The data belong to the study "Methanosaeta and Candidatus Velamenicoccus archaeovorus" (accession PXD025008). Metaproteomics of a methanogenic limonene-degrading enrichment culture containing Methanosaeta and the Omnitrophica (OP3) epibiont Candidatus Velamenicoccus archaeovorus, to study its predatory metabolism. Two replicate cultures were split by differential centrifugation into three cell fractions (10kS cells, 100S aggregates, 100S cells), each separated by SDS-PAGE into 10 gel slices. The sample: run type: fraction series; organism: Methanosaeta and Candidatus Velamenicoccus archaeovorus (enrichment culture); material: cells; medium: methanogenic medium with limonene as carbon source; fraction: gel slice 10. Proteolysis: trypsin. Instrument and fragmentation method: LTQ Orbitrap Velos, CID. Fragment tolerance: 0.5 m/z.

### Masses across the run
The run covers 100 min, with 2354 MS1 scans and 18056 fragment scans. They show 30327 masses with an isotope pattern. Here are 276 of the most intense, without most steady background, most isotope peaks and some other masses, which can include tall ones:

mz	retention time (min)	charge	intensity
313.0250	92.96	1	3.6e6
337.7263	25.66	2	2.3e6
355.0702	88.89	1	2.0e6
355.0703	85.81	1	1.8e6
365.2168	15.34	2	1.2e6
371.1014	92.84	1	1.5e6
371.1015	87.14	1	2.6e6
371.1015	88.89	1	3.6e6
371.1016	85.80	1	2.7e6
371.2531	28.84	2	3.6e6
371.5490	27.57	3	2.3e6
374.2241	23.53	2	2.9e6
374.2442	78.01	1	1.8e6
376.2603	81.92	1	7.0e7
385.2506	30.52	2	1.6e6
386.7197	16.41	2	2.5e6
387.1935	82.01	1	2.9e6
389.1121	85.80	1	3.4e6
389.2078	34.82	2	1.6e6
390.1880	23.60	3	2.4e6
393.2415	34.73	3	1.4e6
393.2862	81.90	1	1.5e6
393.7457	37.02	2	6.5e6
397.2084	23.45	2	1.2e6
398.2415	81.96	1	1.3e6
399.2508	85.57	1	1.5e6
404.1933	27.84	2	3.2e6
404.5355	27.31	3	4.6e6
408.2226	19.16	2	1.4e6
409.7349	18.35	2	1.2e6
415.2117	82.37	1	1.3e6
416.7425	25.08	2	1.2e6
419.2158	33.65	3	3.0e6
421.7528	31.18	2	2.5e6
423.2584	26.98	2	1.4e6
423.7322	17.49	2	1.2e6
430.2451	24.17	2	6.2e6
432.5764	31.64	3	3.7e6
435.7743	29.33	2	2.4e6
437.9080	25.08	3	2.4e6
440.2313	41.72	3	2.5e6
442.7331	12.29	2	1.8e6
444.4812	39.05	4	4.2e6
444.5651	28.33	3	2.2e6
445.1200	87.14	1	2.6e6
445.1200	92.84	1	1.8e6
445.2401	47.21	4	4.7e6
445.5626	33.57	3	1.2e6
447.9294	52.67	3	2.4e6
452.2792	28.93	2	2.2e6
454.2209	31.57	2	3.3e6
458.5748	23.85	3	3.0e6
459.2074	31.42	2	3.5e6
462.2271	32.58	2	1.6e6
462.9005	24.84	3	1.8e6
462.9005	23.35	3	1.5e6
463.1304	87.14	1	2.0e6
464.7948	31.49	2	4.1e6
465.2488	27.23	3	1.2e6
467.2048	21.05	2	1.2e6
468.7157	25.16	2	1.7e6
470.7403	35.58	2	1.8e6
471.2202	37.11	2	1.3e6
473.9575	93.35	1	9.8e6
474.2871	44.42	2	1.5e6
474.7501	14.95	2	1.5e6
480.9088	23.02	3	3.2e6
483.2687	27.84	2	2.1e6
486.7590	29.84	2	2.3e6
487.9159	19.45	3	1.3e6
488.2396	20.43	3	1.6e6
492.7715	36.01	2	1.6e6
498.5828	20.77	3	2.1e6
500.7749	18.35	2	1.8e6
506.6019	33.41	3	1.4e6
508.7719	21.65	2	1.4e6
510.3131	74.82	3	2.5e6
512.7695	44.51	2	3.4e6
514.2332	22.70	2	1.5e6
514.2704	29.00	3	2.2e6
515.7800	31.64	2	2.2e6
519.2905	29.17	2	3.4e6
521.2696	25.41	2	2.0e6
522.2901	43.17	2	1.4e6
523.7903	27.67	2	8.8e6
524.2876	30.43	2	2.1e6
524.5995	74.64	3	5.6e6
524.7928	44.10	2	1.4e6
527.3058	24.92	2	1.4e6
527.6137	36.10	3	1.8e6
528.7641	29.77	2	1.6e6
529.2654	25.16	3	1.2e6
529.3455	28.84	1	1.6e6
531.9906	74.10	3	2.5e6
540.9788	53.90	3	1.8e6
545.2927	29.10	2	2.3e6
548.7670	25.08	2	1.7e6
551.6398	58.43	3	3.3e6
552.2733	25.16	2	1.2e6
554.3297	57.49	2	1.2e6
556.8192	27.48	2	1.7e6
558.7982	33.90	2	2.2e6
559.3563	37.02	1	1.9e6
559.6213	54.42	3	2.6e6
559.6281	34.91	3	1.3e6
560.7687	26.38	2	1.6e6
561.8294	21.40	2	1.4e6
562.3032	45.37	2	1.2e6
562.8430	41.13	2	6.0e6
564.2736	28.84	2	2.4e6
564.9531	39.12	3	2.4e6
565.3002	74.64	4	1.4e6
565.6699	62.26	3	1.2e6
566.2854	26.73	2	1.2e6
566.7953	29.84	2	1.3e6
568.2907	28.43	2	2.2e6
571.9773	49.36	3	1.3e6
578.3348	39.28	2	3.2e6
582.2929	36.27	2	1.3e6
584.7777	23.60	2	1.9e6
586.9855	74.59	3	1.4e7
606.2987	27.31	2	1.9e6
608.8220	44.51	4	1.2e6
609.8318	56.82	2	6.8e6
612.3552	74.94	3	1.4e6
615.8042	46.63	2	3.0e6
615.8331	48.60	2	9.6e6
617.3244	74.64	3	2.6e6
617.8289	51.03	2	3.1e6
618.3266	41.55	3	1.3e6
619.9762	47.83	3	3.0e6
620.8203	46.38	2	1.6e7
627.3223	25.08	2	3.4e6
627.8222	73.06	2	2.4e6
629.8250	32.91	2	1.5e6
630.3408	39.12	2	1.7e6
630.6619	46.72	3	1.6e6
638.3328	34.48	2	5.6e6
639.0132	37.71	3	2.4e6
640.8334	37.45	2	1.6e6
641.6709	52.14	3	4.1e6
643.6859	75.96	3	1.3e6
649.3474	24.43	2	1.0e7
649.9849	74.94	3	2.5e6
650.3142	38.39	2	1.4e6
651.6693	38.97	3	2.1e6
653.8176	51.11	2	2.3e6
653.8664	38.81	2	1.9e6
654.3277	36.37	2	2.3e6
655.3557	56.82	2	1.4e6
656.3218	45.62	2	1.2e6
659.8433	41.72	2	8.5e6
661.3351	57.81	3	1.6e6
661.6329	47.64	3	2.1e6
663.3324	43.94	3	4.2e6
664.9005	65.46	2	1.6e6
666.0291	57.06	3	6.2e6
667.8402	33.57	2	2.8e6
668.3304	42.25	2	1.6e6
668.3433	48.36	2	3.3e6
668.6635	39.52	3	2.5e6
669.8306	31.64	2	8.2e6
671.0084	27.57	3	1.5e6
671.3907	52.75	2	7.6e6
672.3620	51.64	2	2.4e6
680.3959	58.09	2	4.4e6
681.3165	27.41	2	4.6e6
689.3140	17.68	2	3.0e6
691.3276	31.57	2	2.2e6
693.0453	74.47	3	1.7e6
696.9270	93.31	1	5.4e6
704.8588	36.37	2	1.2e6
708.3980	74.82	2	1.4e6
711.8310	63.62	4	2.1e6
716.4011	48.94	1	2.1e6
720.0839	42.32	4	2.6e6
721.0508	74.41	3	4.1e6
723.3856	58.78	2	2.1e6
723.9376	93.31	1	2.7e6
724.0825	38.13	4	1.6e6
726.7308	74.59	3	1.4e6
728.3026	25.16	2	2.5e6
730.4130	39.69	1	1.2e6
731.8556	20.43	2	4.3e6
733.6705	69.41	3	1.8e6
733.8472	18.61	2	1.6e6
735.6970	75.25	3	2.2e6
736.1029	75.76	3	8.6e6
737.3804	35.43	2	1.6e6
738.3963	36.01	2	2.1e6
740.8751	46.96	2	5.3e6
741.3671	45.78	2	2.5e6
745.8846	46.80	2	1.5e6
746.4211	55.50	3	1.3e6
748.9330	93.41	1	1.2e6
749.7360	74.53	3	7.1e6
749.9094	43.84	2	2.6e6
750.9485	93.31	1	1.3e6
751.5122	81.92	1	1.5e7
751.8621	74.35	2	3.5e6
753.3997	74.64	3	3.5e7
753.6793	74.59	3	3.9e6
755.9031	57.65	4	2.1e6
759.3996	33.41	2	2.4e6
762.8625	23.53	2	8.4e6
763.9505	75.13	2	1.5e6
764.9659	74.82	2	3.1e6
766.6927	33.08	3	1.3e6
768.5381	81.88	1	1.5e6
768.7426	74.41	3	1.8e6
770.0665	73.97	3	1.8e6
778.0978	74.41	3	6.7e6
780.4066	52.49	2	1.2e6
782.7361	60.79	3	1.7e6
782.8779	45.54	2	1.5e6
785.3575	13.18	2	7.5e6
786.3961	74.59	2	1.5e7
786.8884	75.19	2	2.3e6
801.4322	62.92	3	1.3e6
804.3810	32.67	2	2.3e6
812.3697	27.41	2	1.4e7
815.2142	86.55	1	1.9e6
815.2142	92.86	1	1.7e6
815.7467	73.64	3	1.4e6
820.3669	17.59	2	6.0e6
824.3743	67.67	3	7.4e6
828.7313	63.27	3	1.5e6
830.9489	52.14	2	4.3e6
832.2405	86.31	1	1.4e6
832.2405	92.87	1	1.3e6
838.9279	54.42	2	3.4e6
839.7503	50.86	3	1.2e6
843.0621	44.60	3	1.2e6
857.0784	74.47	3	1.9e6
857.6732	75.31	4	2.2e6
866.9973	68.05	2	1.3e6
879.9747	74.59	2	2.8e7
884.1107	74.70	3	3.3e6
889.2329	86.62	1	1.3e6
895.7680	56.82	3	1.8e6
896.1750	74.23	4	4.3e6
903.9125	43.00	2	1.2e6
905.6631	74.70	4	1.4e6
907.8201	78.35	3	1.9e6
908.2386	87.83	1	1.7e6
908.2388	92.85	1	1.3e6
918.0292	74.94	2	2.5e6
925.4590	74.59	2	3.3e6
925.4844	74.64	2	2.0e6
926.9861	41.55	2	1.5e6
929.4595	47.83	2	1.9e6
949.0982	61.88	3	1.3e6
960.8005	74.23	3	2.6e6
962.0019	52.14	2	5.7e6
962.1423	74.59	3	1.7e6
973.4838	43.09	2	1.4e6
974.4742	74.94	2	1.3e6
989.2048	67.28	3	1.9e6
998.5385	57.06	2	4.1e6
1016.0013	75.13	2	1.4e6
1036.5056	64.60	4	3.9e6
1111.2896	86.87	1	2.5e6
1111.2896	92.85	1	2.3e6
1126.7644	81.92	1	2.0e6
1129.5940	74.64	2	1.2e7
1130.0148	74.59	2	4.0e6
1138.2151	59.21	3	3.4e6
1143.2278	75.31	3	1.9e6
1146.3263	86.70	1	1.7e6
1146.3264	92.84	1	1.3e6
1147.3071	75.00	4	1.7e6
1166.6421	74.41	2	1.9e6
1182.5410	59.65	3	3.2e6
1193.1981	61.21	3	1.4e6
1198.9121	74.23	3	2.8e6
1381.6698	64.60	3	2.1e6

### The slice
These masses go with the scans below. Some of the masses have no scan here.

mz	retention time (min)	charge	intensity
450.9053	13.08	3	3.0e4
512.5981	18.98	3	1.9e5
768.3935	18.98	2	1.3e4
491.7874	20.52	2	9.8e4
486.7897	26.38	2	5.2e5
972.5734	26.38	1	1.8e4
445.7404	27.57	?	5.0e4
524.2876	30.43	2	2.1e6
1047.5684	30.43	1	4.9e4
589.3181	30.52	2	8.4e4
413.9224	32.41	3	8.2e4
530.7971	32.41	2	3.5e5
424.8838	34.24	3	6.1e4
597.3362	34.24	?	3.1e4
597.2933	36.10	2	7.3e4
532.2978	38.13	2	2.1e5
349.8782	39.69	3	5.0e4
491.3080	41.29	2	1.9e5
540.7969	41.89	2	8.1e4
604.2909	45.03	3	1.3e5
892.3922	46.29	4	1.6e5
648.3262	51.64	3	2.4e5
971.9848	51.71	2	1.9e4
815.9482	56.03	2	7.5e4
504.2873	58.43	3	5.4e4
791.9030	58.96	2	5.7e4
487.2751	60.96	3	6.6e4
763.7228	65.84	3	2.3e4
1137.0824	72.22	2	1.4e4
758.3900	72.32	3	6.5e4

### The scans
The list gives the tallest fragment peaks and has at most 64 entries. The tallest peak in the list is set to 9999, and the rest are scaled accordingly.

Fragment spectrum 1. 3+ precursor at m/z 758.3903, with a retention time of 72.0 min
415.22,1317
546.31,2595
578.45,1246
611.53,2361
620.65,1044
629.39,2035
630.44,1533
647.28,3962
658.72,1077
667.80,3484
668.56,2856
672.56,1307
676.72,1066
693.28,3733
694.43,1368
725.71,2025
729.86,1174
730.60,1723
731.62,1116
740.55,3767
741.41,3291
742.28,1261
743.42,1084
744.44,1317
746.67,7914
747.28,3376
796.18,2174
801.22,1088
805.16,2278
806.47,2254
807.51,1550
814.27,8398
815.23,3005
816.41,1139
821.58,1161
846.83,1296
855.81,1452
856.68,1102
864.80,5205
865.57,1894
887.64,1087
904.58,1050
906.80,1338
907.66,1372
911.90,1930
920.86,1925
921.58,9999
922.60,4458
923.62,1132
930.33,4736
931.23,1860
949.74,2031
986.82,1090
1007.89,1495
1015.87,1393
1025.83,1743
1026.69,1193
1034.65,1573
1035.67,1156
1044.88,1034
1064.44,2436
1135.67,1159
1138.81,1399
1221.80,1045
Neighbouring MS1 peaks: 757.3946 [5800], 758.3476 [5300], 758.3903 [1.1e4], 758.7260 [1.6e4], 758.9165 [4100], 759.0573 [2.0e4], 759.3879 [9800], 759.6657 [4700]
Call: VSDIMTPAPLITIDLDDSTQK, 99%
Ion assignments:
415.22 → b4
546.31 → b5
578.45 → y5
611.53 → b12-H2O^2
620.65 → b12^2
629.39 → b6-H2O
647.28 → b6
667.80 → b13-H2O^2
693.28 → y6
694.43 → y6 M+1
729.86 → y13^2
744.44 → b7
806.47 → y7
814.27 → y15^2
864.80 → y16^2
921.58 → y8
922.60 → y8 M+1
930.33 → y17^2
949.74 → b18^2
986.82 → y18^2
1034.65 → y9
1035.67 → y9 M+1
1135.67 → y10
1138.81 → b11

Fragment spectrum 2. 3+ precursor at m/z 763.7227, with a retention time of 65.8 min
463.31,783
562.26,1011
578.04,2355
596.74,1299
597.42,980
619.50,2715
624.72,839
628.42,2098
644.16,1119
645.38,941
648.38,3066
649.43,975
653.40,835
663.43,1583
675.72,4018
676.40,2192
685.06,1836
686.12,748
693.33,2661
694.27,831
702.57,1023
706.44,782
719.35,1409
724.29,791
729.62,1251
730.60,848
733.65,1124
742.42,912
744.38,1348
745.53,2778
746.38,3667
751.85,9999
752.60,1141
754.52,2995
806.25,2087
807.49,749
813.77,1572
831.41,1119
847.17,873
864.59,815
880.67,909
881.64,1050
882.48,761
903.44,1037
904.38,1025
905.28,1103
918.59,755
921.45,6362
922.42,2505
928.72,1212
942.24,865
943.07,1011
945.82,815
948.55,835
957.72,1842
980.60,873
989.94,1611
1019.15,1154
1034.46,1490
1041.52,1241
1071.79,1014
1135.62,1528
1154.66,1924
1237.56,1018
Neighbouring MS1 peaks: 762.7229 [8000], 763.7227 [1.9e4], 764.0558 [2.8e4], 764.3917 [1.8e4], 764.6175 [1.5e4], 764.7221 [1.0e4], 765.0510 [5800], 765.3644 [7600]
Against scan 1, this peptide measures about 16.00 Da heavier. Recurring here: scan 1's y6, y7, y8, y9, y10 and y16^2. Moved by the same mass, divided by the ion's charge: scan 1's b5 to 562.26, b6 to 663.43, b11 to 1154.66, b12^2 to 628.42, b18^2 to 957.72.
Call: VSDIM[Oxidation]TPAPLITIDLDDSTQK, 99%
Ion assignments:
463.31 → y4
562.26 → b5
578.04 → b11^2
628.42 → b12^2
663.43 → b6
675.72 → b13-H2O^2
685.06 → b13^2
693.33 → y6
694.27 → y6 M+1
742.42 → b14^2 or b7-H2O
806.25 → y7
831.41 → b8
864.59 → y16^2
903.44 → y8-H2O
921.45 → y8
922.42 → y8 M+1
957.72 → b18^2
1034.46 → y9
1041.52 → b10
1135.62 → y10
1154.66 → b11

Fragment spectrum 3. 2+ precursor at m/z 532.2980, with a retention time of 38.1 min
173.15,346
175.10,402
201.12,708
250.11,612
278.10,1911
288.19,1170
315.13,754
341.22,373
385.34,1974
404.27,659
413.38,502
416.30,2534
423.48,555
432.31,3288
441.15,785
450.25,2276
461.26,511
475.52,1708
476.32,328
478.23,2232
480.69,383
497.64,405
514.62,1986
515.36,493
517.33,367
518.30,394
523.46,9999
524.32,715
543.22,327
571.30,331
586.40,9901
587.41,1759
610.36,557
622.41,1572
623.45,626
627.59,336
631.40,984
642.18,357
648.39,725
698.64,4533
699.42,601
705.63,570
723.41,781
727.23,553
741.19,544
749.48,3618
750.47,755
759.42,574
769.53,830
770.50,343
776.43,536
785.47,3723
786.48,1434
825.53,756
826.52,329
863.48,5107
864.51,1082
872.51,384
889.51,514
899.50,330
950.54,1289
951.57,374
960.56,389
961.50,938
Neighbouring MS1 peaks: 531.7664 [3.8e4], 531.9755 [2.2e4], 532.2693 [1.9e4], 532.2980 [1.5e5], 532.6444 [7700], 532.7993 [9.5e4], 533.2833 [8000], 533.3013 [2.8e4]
Call: LSNYGLQLR, 99%
Ion assignments:
173.15 → a2
175.10 → y1
201.12 → b2
288.19 → y2
315.13 → b3
416.30 → y3
432.31 → y7^2
450.25 → a4
461.26 → b4-NH3
478.23 → b4
517.33 → b5-H2O
518.30 → b5-NH3
523.46 → parent-H2O^2
586.40 → y5
587.41 → y5 M+1
631.40 → b6-NH3
648.39 → b6
749.48 → y6
750.47 → y6 M+1
759.42 → b7-NH3
776.43 → b7
863.48 → y7
864.51 → y7 M+1
872.51 → b8-NH3
889.51 → b8
950.54 → y8
951.57 → y8 M+1

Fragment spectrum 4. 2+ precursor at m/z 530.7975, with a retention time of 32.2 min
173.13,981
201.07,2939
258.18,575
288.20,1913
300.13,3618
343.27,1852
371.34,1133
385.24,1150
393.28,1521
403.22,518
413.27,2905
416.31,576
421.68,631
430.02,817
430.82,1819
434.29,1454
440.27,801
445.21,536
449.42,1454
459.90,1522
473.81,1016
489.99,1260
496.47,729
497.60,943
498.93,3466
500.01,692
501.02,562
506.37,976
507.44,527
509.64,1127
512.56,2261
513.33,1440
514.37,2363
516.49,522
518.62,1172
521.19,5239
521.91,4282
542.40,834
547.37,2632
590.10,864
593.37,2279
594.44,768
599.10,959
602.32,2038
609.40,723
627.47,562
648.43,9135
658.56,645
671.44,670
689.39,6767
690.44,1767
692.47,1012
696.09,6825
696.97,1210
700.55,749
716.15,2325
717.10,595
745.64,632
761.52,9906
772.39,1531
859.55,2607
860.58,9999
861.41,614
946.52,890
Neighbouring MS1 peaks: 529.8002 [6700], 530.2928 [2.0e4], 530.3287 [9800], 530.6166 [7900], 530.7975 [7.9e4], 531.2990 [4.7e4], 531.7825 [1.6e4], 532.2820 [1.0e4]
Call: AEVITIDATK, 99%
Ion assignments:
173.13 → a2
201.07 → b2
300.13 → b3
385.24 → a4
413.27 → b4
416.31 → y4-H2O
430.82 → y8^2
434.29 → y4
496.47 → b5-H2O
514.37 → b5
521.91 → parent-H2O^2
547.37 → y5
609.40 → b6-H2O
627.47 → b6
648.43 → y6
761.52 → y7
860.58 → y8
861.41 → y8 M+1

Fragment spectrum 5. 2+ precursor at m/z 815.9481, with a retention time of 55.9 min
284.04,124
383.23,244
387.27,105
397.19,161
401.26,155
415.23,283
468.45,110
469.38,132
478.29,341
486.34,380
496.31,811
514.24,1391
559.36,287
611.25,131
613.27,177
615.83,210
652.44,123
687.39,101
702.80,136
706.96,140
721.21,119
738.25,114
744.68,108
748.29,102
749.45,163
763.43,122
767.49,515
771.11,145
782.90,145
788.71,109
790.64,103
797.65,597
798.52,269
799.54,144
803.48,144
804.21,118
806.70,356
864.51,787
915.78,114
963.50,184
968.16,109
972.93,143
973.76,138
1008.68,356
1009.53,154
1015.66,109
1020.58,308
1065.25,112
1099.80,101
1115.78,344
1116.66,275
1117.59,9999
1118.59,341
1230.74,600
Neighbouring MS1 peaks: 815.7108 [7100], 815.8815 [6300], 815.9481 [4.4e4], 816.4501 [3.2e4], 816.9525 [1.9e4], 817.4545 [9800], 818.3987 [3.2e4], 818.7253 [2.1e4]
Call: VTSLLPGVTDTELTGK, 60%; else VTSILPGVTDTELTGK, 30%
Ion assignments, taking the likeliest candidate:
383.23 → b4-H2O
486.34 → a5
496.31 → b5-H2O
514.24 → b5
559.36 → y11^2
615.83 → y12^2
767.49 → b8
864.51 → y8
1020.58 → y10
1117.59 → y11
1118.59 → y11 M+1
1230.74 → y12

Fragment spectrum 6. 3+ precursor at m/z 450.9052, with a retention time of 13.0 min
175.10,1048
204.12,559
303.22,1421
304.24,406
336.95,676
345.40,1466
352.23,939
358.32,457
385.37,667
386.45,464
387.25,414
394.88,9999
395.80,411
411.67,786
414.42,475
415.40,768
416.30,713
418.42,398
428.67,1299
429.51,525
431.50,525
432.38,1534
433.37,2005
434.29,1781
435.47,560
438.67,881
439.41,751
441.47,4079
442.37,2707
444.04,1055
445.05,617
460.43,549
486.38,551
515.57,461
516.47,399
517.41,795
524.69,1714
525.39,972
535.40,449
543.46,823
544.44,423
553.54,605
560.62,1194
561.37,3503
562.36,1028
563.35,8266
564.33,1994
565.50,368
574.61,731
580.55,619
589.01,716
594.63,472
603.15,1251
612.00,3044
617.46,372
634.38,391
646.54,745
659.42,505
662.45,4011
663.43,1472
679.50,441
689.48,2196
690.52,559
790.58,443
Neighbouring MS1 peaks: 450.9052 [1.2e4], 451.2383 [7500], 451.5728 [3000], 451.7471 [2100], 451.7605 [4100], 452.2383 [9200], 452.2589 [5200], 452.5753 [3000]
Call: RYNEVKEEVGK, 99%
Ion assignments:
204.12 → y2
303.22 → y3 or b2-NH3
345.40 → y6^2
394.88 → y7^2
432.38 → y4
460.43 → b7^2
524.69 → b8^2
561.37 → y5
562.36 → y5 M+1
563.35 → b4
564.33 → b4 M+1
603.15 → b10^2
662.45 → b5
663.43 → b5 M+1
689.48 → y6
690.52 → y6 M+1
790.58 → b6

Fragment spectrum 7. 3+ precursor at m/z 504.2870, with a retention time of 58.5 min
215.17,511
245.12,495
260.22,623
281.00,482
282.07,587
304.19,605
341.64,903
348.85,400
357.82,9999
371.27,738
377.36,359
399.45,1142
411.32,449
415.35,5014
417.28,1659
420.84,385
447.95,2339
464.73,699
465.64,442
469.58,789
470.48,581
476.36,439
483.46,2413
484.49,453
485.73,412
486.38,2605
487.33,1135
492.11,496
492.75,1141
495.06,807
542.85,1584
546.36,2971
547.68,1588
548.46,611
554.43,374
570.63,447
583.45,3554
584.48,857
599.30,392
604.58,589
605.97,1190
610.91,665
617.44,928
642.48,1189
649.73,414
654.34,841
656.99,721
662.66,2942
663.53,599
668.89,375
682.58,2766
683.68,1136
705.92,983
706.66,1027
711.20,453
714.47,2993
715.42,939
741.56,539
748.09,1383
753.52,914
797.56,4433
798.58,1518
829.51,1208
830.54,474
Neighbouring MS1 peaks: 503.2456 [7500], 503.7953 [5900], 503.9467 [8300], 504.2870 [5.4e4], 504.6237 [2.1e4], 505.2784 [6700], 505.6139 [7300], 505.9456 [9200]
Call: KLDLLVDPAELER, 99%
Ion assignments:
304.19 → y2
357.82 → y6^2
399.45 → b7^2
415.35 → y7^2
417.28 → y3
447.95 → b8^2
464.73 → y8^2
483.46 → b9^2
546.36 → y4
583.45 → b5
584.48 → b5 M+1
604.58 → b11^2
617.44 → y5
682.58 → b6
683.68 → b6 M+1
714.47 → y6
715.42 → y6 M+1
797.56 → b7
798.58 → b7 M+1
829.51 → y7
830.54 → y7 M+1

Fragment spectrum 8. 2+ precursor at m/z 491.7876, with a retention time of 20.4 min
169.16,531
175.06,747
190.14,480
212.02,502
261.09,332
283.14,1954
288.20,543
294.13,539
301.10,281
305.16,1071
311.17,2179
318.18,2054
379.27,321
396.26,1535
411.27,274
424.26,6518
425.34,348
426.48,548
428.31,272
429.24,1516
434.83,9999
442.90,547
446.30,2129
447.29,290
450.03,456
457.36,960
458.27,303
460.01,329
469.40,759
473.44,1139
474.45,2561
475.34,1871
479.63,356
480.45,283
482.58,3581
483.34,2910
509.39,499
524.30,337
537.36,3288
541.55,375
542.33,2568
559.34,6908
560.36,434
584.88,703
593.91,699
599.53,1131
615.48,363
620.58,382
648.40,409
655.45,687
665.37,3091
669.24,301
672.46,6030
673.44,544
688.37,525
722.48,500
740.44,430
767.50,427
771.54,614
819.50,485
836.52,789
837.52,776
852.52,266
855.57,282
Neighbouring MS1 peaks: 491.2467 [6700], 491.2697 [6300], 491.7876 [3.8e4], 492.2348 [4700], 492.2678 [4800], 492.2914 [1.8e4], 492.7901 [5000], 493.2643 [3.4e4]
Call: GGPVIIQGNK, 99%
Ion assignments:
261.09 → y2
283.14 → a4
311.17 → b4
318.18 → y3
396.26 → a5
424.26 → b5
425.34 → b5 M+1
428.31 → y4-H2O
429.24 → y4-NH3
434.83 → y8^2
446.30 → y4
447.29 → y4 M+1
482.58 → parent-H2O^2
509.39 → a6
537.36 → b6
542.33 → y5-NH3
559.34 → y5
560.36 → y5 M+1
648.40 → b7-NH3
655.45 → y6-NH3
665.37 → b7
672.46 → y6
673.44 → y6 M+1
722.48 → b8
771.54 → y7
819.50 → b9-NH3
836.52 → b9

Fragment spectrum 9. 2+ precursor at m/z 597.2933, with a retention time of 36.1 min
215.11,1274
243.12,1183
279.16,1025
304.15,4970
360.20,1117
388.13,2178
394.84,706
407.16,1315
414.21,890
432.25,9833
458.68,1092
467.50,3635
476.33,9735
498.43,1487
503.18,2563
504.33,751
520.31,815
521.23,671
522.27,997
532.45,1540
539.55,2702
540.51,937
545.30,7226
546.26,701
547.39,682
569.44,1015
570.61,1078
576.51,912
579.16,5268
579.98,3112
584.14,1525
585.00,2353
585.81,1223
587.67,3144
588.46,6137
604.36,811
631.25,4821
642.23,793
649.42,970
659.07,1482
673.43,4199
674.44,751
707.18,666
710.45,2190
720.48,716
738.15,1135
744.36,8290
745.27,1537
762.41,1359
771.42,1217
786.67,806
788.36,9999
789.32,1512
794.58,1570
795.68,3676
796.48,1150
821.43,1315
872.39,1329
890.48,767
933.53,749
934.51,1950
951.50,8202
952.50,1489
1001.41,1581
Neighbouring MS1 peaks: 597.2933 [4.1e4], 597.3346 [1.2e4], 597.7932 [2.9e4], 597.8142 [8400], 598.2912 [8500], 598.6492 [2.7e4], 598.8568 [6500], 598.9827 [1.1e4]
Call: EIYDQLQER, 99%
Ion assignments:
215.11 → a2
243.12 → b2
304.15 → y2
388.13 → b3-H2O
394.84 → y6^2
414.21 → y3-H2O
432.25 → y3
476.33 → y7^2
503.18 → b4-H2O
504.33 → b4-H2O M+1
521.23 → b4
545.30 → y4
546.26 → y4 M+1
588.46 → parent-H2O^2
631.25 → b5-H2O
649.42 → b5
673.43 → y5
674.44 → y5 M+1
744.36 → b6-H2O
745.27 → b6-H2O M+1
762.41 → b6
771.42 → y6-NH3
788.36 → y6
789.32 → y6 M+1
872.39 → b7-H2O
890.48 → b7
933.53 → y7-H2O
951.50 → y7
952.50 → y7 M+1
1001.41 → b8-H2O

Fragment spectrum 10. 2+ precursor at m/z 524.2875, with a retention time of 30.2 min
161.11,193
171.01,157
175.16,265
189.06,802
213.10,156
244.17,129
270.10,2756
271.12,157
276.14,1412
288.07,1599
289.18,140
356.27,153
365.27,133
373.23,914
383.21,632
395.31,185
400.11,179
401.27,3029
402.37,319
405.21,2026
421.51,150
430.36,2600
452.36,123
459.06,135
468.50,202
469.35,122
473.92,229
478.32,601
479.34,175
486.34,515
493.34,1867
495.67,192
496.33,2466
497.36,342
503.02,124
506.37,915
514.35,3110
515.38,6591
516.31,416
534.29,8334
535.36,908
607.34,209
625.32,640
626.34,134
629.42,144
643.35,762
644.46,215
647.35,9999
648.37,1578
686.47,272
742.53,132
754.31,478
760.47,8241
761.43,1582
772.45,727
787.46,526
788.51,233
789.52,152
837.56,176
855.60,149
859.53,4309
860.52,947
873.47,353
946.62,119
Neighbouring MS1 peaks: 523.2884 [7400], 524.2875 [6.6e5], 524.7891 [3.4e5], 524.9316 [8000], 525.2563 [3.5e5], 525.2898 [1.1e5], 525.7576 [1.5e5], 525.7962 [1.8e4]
Call: TSVLLEETR, 99%
Ion assignments:
175.16 → y1
189.06 → b2
270.10 → b3-H2O
276.14 → y2
288.07 → b3
373.23 → a4
383.21 → b4-H2O
401.27 → b4
402.37 → b4 M+1
405.21 → y3
430.36 → y7^2
473.92 → y8^2
486.34 → a5
496.33 → b5-H2O
514.35 → b5
515.38 → parent-H2O^2
534.29 → y4
535.36 → y4 M+1
625.32 → b6-H2O
626.34 → b6-H2O M+1
643.35 → b6
644.46 → b6 M+1
647.35 → y5
648.37 → y5 M+1
754.31 → b7-H2O
760.47 → y6
761.43 → y6 M+1
772.45 → b7
859.53 → y7
860.52 → y7 M+1
873.47 → b8

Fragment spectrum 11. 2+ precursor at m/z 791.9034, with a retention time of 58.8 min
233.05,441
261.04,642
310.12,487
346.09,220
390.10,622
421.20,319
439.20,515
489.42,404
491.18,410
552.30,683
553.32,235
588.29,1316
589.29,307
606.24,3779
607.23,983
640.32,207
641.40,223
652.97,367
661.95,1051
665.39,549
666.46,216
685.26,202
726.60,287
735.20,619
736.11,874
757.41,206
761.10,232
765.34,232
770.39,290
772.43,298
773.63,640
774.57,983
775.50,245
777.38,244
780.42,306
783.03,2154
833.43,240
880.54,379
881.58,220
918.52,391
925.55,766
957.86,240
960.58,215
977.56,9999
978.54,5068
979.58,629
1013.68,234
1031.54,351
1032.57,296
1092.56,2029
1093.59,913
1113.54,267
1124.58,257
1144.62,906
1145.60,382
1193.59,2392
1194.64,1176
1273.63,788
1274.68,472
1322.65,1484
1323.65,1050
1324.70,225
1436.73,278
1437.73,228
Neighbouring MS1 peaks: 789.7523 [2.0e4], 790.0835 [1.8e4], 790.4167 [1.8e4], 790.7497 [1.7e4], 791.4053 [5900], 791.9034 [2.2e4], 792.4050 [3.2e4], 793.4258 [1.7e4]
Call: LFETDPSGALLEYK, 99%
Ion assignments:
261.04 → b2
310.12 → y2
390.10 → b3
421.20 → y3-H2O
439.20 → y3
489.42 → y9^2
491.18 → b4
552.30 → y4
553.32 → y4 M+1
588.29 → b5-H2O
606.24 → b5
607.23 → b5 M+1
661.95 → y12^2
665.39 → y5
666.46 → y5 M+1
685.26 → b6-H2O
772.43 → b7-H2O
783.03 → parent-H2O^2
880.54 → y8
881.58 → y8 M+1
918.52 → b9
960.58 → y9-NH3
977.56 → y9
978.54 → y9 M+1
1031.54 → b10
1092.56 → y10
1093.59 → y10 M+1
1144.62 → b11
1145.60 → b11 M+1
1193.59 → y11
1194.64 → y11 M+1
1273.63 → b12
1274.68 → b12 M+1
1322.65 → y12
1323.65 → y12 M+1
1436.73 → b13
1437.73 → b13 M+1

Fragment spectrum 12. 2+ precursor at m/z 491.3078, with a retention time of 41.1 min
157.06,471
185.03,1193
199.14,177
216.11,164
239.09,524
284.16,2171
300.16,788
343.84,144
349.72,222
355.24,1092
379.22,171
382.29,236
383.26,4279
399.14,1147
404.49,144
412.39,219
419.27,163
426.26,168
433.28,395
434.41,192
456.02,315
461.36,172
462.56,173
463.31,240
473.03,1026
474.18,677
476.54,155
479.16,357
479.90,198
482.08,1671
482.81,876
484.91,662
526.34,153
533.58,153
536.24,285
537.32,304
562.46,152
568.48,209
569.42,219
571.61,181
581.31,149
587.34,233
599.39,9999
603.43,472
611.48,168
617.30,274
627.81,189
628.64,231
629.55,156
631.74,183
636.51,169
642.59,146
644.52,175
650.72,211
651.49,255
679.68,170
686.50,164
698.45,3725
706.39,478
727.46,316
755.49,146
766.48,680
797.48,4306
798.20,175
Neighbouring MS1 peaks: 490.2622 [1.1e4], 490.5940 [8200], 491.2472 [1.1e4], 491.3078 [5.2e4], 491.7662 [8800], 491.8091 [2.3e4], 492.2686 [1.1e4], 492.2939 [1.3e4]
Call: ALVVPEVVR, 90%
Ion assignments:
185.03 → b2
284.16 → b3
300.16 → y5^2
349.72 → y6^2
355.24 → y3-H2O or a4
383.26 → b4
399.14 → y7^2
482.08 → parent-H2O^2
599.39 → y5
698.45 → y6
797.48 → y7

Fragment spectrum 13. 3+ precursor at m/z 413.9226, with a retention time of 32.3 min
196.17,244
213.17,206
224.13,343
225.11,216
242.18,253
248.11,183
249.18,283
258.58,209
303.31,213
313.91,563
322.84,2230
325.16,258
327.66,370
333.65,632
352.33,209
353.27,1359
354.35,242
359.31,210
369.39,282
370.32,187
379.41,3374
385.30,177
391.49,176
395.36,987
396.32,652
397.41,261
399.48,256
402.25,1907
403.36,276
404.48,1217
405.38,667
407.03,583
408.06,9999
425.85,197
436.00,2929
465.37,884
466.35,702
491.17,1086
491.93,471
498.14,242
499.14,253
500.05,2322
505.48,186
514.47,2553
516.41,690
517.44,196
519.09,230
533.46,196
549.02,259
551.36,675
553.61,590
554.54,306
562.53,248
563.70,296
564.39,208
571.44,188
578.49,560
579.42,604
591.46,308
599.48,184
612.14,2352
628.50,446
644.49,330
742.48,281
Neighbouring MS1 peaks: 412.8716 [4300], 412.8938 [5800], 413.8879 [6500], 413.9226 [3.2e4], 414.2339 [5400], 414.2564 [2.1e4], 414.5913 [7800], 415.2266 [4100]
Call: QLQLLQNVKR, 99%
Ion assignments:
242.18 → b2
303.31 → y2
322.84 → y5^2
353.27 → b3-NH3
354.35 → b3-NH3 M+1
379.41 → y6^2
402.25 → y3
403.36 → y3 M+1
408.06 → parent-H2O^3
436.00 → y7^2
465.37 → b4-H2O
500.05 → y8^2
516.41 → y4
517.44 → y4 M+1
644.49 → y5

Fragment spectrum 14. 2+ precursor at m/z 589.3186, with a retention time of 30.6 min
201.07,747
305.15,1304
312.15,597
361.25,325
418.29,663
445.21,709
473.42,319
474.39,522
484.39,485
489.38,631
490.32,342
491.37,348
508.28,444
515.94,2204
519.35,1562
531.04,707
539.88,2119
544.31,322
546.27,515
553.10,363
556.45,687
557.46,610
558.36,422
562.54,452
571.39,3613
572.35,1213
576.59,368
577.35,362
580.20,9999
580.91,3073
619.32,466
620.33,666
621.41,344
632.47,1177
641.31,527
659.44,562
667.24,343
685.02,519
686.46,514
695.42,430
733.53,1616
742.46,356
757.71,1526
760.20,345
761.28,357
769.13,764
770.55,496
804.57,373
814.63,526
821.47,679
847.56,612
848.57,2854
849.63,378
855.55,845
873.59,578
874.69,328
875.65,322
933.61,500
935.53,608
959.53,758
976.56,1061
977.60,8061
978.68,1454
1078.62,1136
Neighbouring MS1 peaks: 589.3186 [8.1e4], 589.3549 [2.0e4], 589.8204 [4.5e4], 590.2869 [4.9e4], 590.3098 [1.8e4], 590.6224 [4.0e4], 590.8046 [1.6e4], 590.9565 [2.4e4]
Call: VTEDTLTISAK, 99%
Ion assignments:
305.15 → y3
312.15 → b3-H2O
418.29 → y4
445.21 → b4
489.38 → y9^2
519.35 → y5
539.88 → y10^2
546.27 → b5
580.20 → parent-H2O^2
632.47 → y6
641.31 → b6-H2O
659.44 → b6
733.53 → y7
742.46 → b7-H2O
848.57 → y8
849.63 → y8 M+1
855.55 → b8-H2O
873.59 → b8
874.69 → b8 M+1
959.53 → y9-H2O
977.60 → y9
978.68 → y9 M+1
1078.62 → y10

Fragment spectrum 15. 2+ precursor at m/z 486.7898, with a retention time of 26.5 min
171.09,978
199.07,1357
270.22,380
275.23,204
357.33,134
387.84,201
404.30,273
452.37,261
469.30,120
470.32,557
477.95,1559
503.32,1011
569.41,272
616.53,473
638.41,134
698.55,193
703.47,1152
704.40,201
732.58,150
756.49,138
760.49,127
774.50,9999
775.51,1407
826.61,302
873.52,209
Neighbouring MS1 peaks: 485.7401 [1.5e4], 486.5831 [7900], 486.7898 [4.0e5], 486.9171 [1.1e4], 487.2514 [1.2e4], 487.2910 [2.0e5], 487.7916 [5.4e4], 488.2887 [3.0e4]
Call: TPASLKIDK, 99%
Ion assignments:
171.09 → a2
199.07 → b2
270.22 → b3
387.84 → y7^2
452.37 → b5-H2O
470.32 → b5
477.95 → parent-H2O^2
503.32 → y4
616.53 → y5
703.47 → y6
704.40 → y6 M+1
756.49 → y7-H2O
774.50 → y7
775.51 → y7 M+1
826.61 → b8

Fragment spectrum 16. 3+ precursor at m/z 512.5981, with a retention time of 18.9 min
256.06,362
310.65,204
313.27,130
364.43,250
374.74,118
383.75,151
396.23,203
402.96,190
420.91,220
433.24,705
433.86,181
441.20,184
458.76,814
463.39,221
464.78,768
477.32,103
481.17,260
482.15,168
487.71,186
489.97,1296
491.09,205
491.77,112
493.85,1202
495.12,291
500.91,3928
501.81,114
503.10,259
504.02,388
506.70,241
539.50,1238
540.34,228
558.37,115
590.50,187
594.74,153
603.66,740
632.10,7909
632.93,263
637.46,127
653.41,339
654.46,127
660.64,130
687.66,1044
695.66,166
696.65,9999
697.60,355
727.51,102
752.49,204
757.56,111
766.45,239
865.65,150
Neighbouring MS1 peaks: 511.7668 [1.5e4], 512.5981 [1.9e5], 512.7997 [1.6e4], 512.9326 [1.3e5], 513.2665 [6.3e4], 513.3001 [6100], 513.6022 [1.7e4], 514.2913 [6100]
Call: GSEGQVIVEQPQHK, 99%
Ion assignments:
256.06 → b3-H2O
433.24 → y7^2
458.76 → y12-H2O^3
489.97 → y8^2
493.85 → y13^3
506.70 → parent-H2O^3
539.50 → y9^2
603.66 → y10^2
632.10 → y11^2
653.41 → b7-H2O
654.46 → b7-H2O M+1
687.66 → y12-H2O^2
696.65 → y12^2
766.45 → y6

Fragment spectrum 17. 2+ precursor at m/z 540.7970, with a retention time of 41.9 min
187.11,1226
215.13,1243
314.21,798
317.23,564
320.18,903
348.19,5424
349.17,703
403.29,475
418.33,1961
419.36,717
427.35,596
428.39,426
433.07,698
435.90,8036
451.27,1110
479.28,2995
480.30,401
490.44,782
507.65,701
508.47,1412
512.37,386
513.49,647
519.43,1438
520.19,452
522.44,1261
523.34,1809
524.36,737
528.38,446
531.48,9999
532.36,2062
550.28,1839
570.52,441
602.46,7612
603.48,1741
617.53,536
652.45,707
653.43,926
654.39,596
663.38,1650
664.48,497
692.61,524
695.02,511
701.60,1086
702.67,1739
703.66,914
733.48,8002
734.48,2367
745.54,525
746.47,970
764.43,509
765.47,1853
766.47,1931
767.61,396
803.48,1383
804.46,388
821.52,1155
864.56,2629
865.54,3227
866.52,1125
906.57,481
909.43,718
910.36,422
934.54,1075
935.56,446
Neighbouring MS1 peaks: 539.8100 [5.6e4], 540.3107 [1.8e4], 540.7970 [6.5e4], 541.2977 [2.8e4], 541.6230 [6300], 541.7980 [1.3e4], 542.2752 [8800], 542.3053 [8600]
Call: [Gln->pyro-Glu]-QVHMALTGIK, 99%
Ion assignments:
317.23 → y3
320.18 → a3
348.19 → b3
418.33 → y4
419.36 → y4 M+1
435.90 → y8^2
451.27 → a4
479.28 → b4
480.30 → b4 M+1
513.49 → y5-H2O
531.48 → y5
532.36 → y5 M+1
550.28 → b5
602.46 → y6
603.48 → y6 M+1
663.38 → b6
664.48 → b6 M+1
733.48 → y7
734.48 → y7 M+1
746.47 → b7-H2O
764.43 → b7
803.48 → b8-H2O
821.52 → b8
906.57 → a9
934.54 → b9
935.56 → b9 M+1

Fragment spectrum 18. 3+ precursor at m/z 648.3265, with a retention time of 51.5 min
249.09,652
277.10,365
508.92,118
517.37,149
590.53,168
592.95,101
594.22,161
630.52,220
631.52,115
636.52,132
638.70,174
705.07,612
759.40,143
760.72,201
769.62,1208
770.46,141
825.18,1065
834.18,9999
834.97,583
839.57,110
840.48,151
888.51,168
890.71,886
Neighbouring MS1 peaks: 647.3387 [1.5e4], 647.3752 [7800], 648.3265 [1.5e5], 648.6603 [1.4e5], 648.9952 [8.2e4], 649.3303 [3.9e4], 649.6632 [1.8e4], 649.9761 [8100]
Call: YLEETQYKEEIDALAK, 99%
Ion assignments:
249.09 → a2
277.10 → b2
630.52 → y6
631.52 → y6 M+1
760.72 → y13-H2O^2
769.62 → y13^2
825.18 → y14-H2O^2
834.18 → y14^2
888.51 → y8
890.71 → y15^2

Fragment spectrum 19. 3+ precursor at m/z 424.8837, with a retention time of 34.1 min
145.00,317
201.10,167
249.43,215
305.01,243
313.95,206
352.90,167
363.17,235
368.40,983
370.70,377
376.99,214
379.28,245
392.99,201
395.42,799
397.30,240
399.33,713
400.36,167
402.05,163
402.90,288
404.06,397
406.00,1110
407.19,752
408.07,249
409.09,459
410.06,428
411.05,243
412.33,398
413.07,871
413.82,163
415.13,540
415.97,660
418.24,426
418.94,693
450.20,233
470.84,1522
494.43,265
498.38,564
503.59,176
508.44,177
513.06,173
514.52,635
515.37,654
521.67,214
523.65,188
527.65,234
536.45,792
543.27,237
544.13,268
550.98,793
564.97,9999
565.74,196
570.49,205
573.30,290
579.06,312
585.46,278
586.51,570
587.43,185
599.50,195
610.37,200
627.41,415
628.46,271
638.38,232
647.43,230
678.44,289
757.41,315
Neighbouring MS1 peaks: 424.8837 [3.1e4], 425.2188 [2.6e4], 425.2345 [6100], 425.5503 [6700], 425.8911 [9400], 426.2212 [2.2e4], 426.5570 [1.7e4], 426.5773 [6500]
Call: GSGMSILEVSHR, 99%
Ion assignments:
145.00 → b2
399.33 → y3
400.36 → y3 M+1
406.00 → y11^3
470.84 → y8^2
498.38 → y4
564.97 → y10^2
627.41 → y5

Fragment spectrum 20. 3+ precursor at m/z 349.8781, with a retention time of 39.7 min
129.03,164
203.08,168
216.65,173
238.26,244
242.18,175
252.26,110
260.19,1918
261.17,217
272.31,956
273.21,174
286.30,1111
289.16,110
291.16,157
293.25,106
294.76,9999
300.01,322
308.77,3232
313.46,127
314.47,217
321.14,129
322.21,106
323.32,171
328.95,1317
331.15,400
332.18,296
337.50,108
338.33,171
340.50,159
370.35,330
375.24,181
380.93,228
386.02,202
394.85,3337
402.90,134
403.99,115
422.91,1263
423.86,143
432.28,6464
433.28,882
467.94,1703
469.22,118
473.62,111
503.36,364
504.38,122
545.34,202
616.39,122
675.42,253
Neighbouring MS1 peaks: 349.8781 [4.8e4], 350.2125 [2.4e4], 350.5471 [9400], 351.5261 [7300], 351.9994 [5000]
Call: IKNFLGDLK, 99%
Ion assignments:
260.19 → y2
308.77 → b5^2
394.85 → b7^2
432.28 → y4
433.28 → y4 M+1
467.94 → y8^2
503.36 → b4
504.38 → b4 M+1
545.34 → y5
675.42 → y6-NH3

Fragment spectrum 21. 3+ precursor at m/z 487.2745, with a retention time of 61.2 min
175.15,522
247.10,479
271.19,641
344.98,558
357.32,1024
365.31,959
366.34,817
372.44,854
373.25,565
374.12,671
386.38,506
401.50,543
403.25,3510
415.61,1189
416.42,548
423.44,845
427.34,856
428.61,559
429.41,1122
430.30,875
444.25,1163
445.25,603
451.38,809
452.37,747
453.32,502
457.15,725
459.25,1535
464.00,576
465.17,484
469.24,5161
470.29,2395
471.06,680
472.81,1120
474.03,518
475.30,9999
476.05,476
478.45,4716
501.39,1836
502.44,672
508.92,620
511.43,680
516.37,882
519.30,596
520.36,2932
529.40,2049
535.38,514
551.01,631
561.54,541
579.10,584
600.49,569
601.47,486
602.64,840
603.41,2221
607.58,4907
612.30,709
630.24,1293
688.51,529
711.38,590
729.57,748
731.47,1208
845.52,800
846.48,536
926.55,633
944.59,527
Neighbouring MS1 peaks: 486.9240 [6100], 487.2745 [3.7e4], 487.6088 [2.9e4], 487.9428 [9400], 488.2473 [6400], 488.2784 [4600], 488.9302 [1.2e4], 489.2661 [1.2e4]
Call: no reliable match

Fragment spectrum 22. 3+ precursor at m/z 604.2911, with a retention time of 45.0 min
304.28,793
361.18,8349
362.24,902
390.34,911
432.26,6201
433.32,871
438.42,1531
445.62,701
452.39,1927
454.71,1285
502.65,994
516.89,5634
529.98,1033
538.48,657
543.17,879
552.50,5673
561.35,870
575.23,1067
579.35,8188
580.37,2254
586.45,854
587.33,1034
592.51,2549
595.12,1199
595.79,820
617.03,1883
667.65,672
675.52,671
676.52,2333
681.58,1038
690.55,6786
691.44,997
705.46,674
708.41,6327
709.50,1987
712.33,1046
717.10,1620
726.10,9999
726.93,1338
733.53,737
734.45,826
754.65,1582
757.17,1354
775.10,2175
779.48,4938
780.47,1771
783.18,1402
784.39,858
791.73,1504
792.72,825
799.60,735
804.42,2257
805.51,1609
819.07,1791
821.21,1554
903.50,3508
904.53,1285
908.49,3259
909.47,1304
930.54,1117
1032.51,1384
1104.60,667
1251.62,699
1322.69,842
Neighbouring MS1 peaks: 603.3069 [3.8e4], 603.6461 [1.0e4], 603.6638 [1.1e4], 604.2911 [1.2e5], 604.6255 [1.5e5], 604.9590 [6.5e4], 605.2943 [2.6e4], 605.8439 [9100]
Call: AVKFEDGGVEAEFAGER, 99%
Ion assignments:
304.28 → y2
361.18 → y3
362.24 → y3 M+1
390.34 → y7^2
432.26 → y4
433.32 → y4 M+1
445.62 → y8-H2O^2
452.39 → b9^2
454.71 → y8^2
516.89 → b10^2
552.50 → b11^2
561.35 → y11^2 or y5-H2O
579.35 → y5
580.37 → y5 M+1
617.03 → b12^2
681.58 → b13-H2O^2
690.55 → b13^2
708.41 → y6
709.50 → y6 M+1
717.10 → b14-H2O^2
726.10 → b14^2
754.65 → b15^2
757.17 → y14^2
779.48 → y7
780.47 → y7 M+1
804.42 → b8
819.07 → b16^2
821.21 → y15^2
903.50 → b9
904.53 → b9 M+1
908.49 → y8
909.47 → y8 M+1
1032.51 → b10
1104.60 → y11-NH3

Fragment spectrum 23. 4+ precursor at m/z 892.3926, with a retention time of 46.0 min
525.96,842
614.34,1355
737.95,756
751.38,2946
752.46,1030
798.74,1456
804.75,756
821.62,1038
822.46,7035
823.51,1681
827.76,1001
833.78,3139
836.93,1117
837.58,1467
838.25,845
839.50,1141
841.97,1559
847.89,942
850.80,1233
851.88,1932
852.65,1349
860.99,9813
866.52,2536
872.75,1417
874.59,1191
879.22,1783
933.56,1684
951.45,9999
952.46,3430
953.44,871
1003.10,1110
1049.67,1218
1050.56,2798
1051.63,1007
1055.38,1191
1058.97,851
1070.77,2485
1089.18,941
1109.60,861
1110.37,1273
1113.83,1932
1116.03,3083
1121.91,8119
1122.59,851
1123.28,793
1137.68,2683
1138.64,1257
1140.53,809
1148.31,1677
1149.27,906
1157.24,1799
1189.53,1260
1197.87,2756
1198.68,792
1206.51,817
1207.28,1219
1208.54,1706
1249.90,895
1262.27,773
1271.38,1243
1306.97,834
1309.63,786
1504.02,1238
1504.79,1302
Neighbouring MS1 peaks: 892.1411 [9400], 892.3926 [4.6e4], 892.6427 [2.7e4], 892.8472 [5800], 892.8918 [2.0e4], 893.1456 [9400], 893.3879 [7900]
Call: no reliable match

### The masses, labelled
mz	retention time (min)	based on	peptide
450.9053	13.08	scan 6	RYNEVKEEVGK
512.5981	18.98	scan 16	GSEGQVIVEQPQHK
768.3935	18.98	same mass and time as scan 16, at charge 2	GSEGQVIVEQPQHK
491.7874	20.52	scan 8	GGPVIIQGNK
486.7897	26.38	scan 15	TPASLKIDK
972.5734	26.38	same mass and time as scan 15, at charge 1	TPASLKIDK
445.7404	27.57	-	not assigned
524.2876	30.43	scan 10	TSVLLEETR
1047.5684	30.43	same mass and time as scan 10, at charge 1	TSVLLEETR
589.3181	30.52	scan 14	VTEDTLTISAK
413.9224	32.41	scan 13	QLQLLQNVKR
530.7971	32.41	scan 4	AEVITIDATK
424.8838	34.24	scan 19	GSGMSILEVSHR
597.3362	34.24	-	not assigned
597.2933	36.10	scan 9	EIYDQLQER
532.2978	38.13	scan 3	LSNYGLQLR
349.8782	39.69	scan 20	IKNFLGDLK
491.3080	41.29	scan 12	ALVVPEVVR
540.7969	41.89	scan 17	[Gln->pyro-Glu]-QVHMALTGIK
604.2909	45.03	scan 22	AVKFEDGGVEAEFAGER
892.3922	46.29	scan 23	not assigned
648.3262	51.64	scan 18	YLEETQYKEEIDALAK
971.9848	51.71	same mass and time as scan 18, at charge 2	YLEETQYKEEIDALAK
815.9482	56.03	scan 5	VTSLLPGVTDTELTGK (I or L uncertain)
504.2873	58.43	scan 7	KLDLLVDPAELER
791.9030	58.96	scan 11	LFETDPSGALLEYK
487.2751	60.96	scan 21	not assigned
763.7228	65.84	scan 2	VSDIM[Oxidation]TPAPLITIDLDDSTQK
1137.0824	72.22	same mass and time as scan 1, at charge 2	VSDIMTPAPLITIDLDDSTQK
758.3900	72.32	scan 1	VSDIMTPAPLITIDLDDSTQK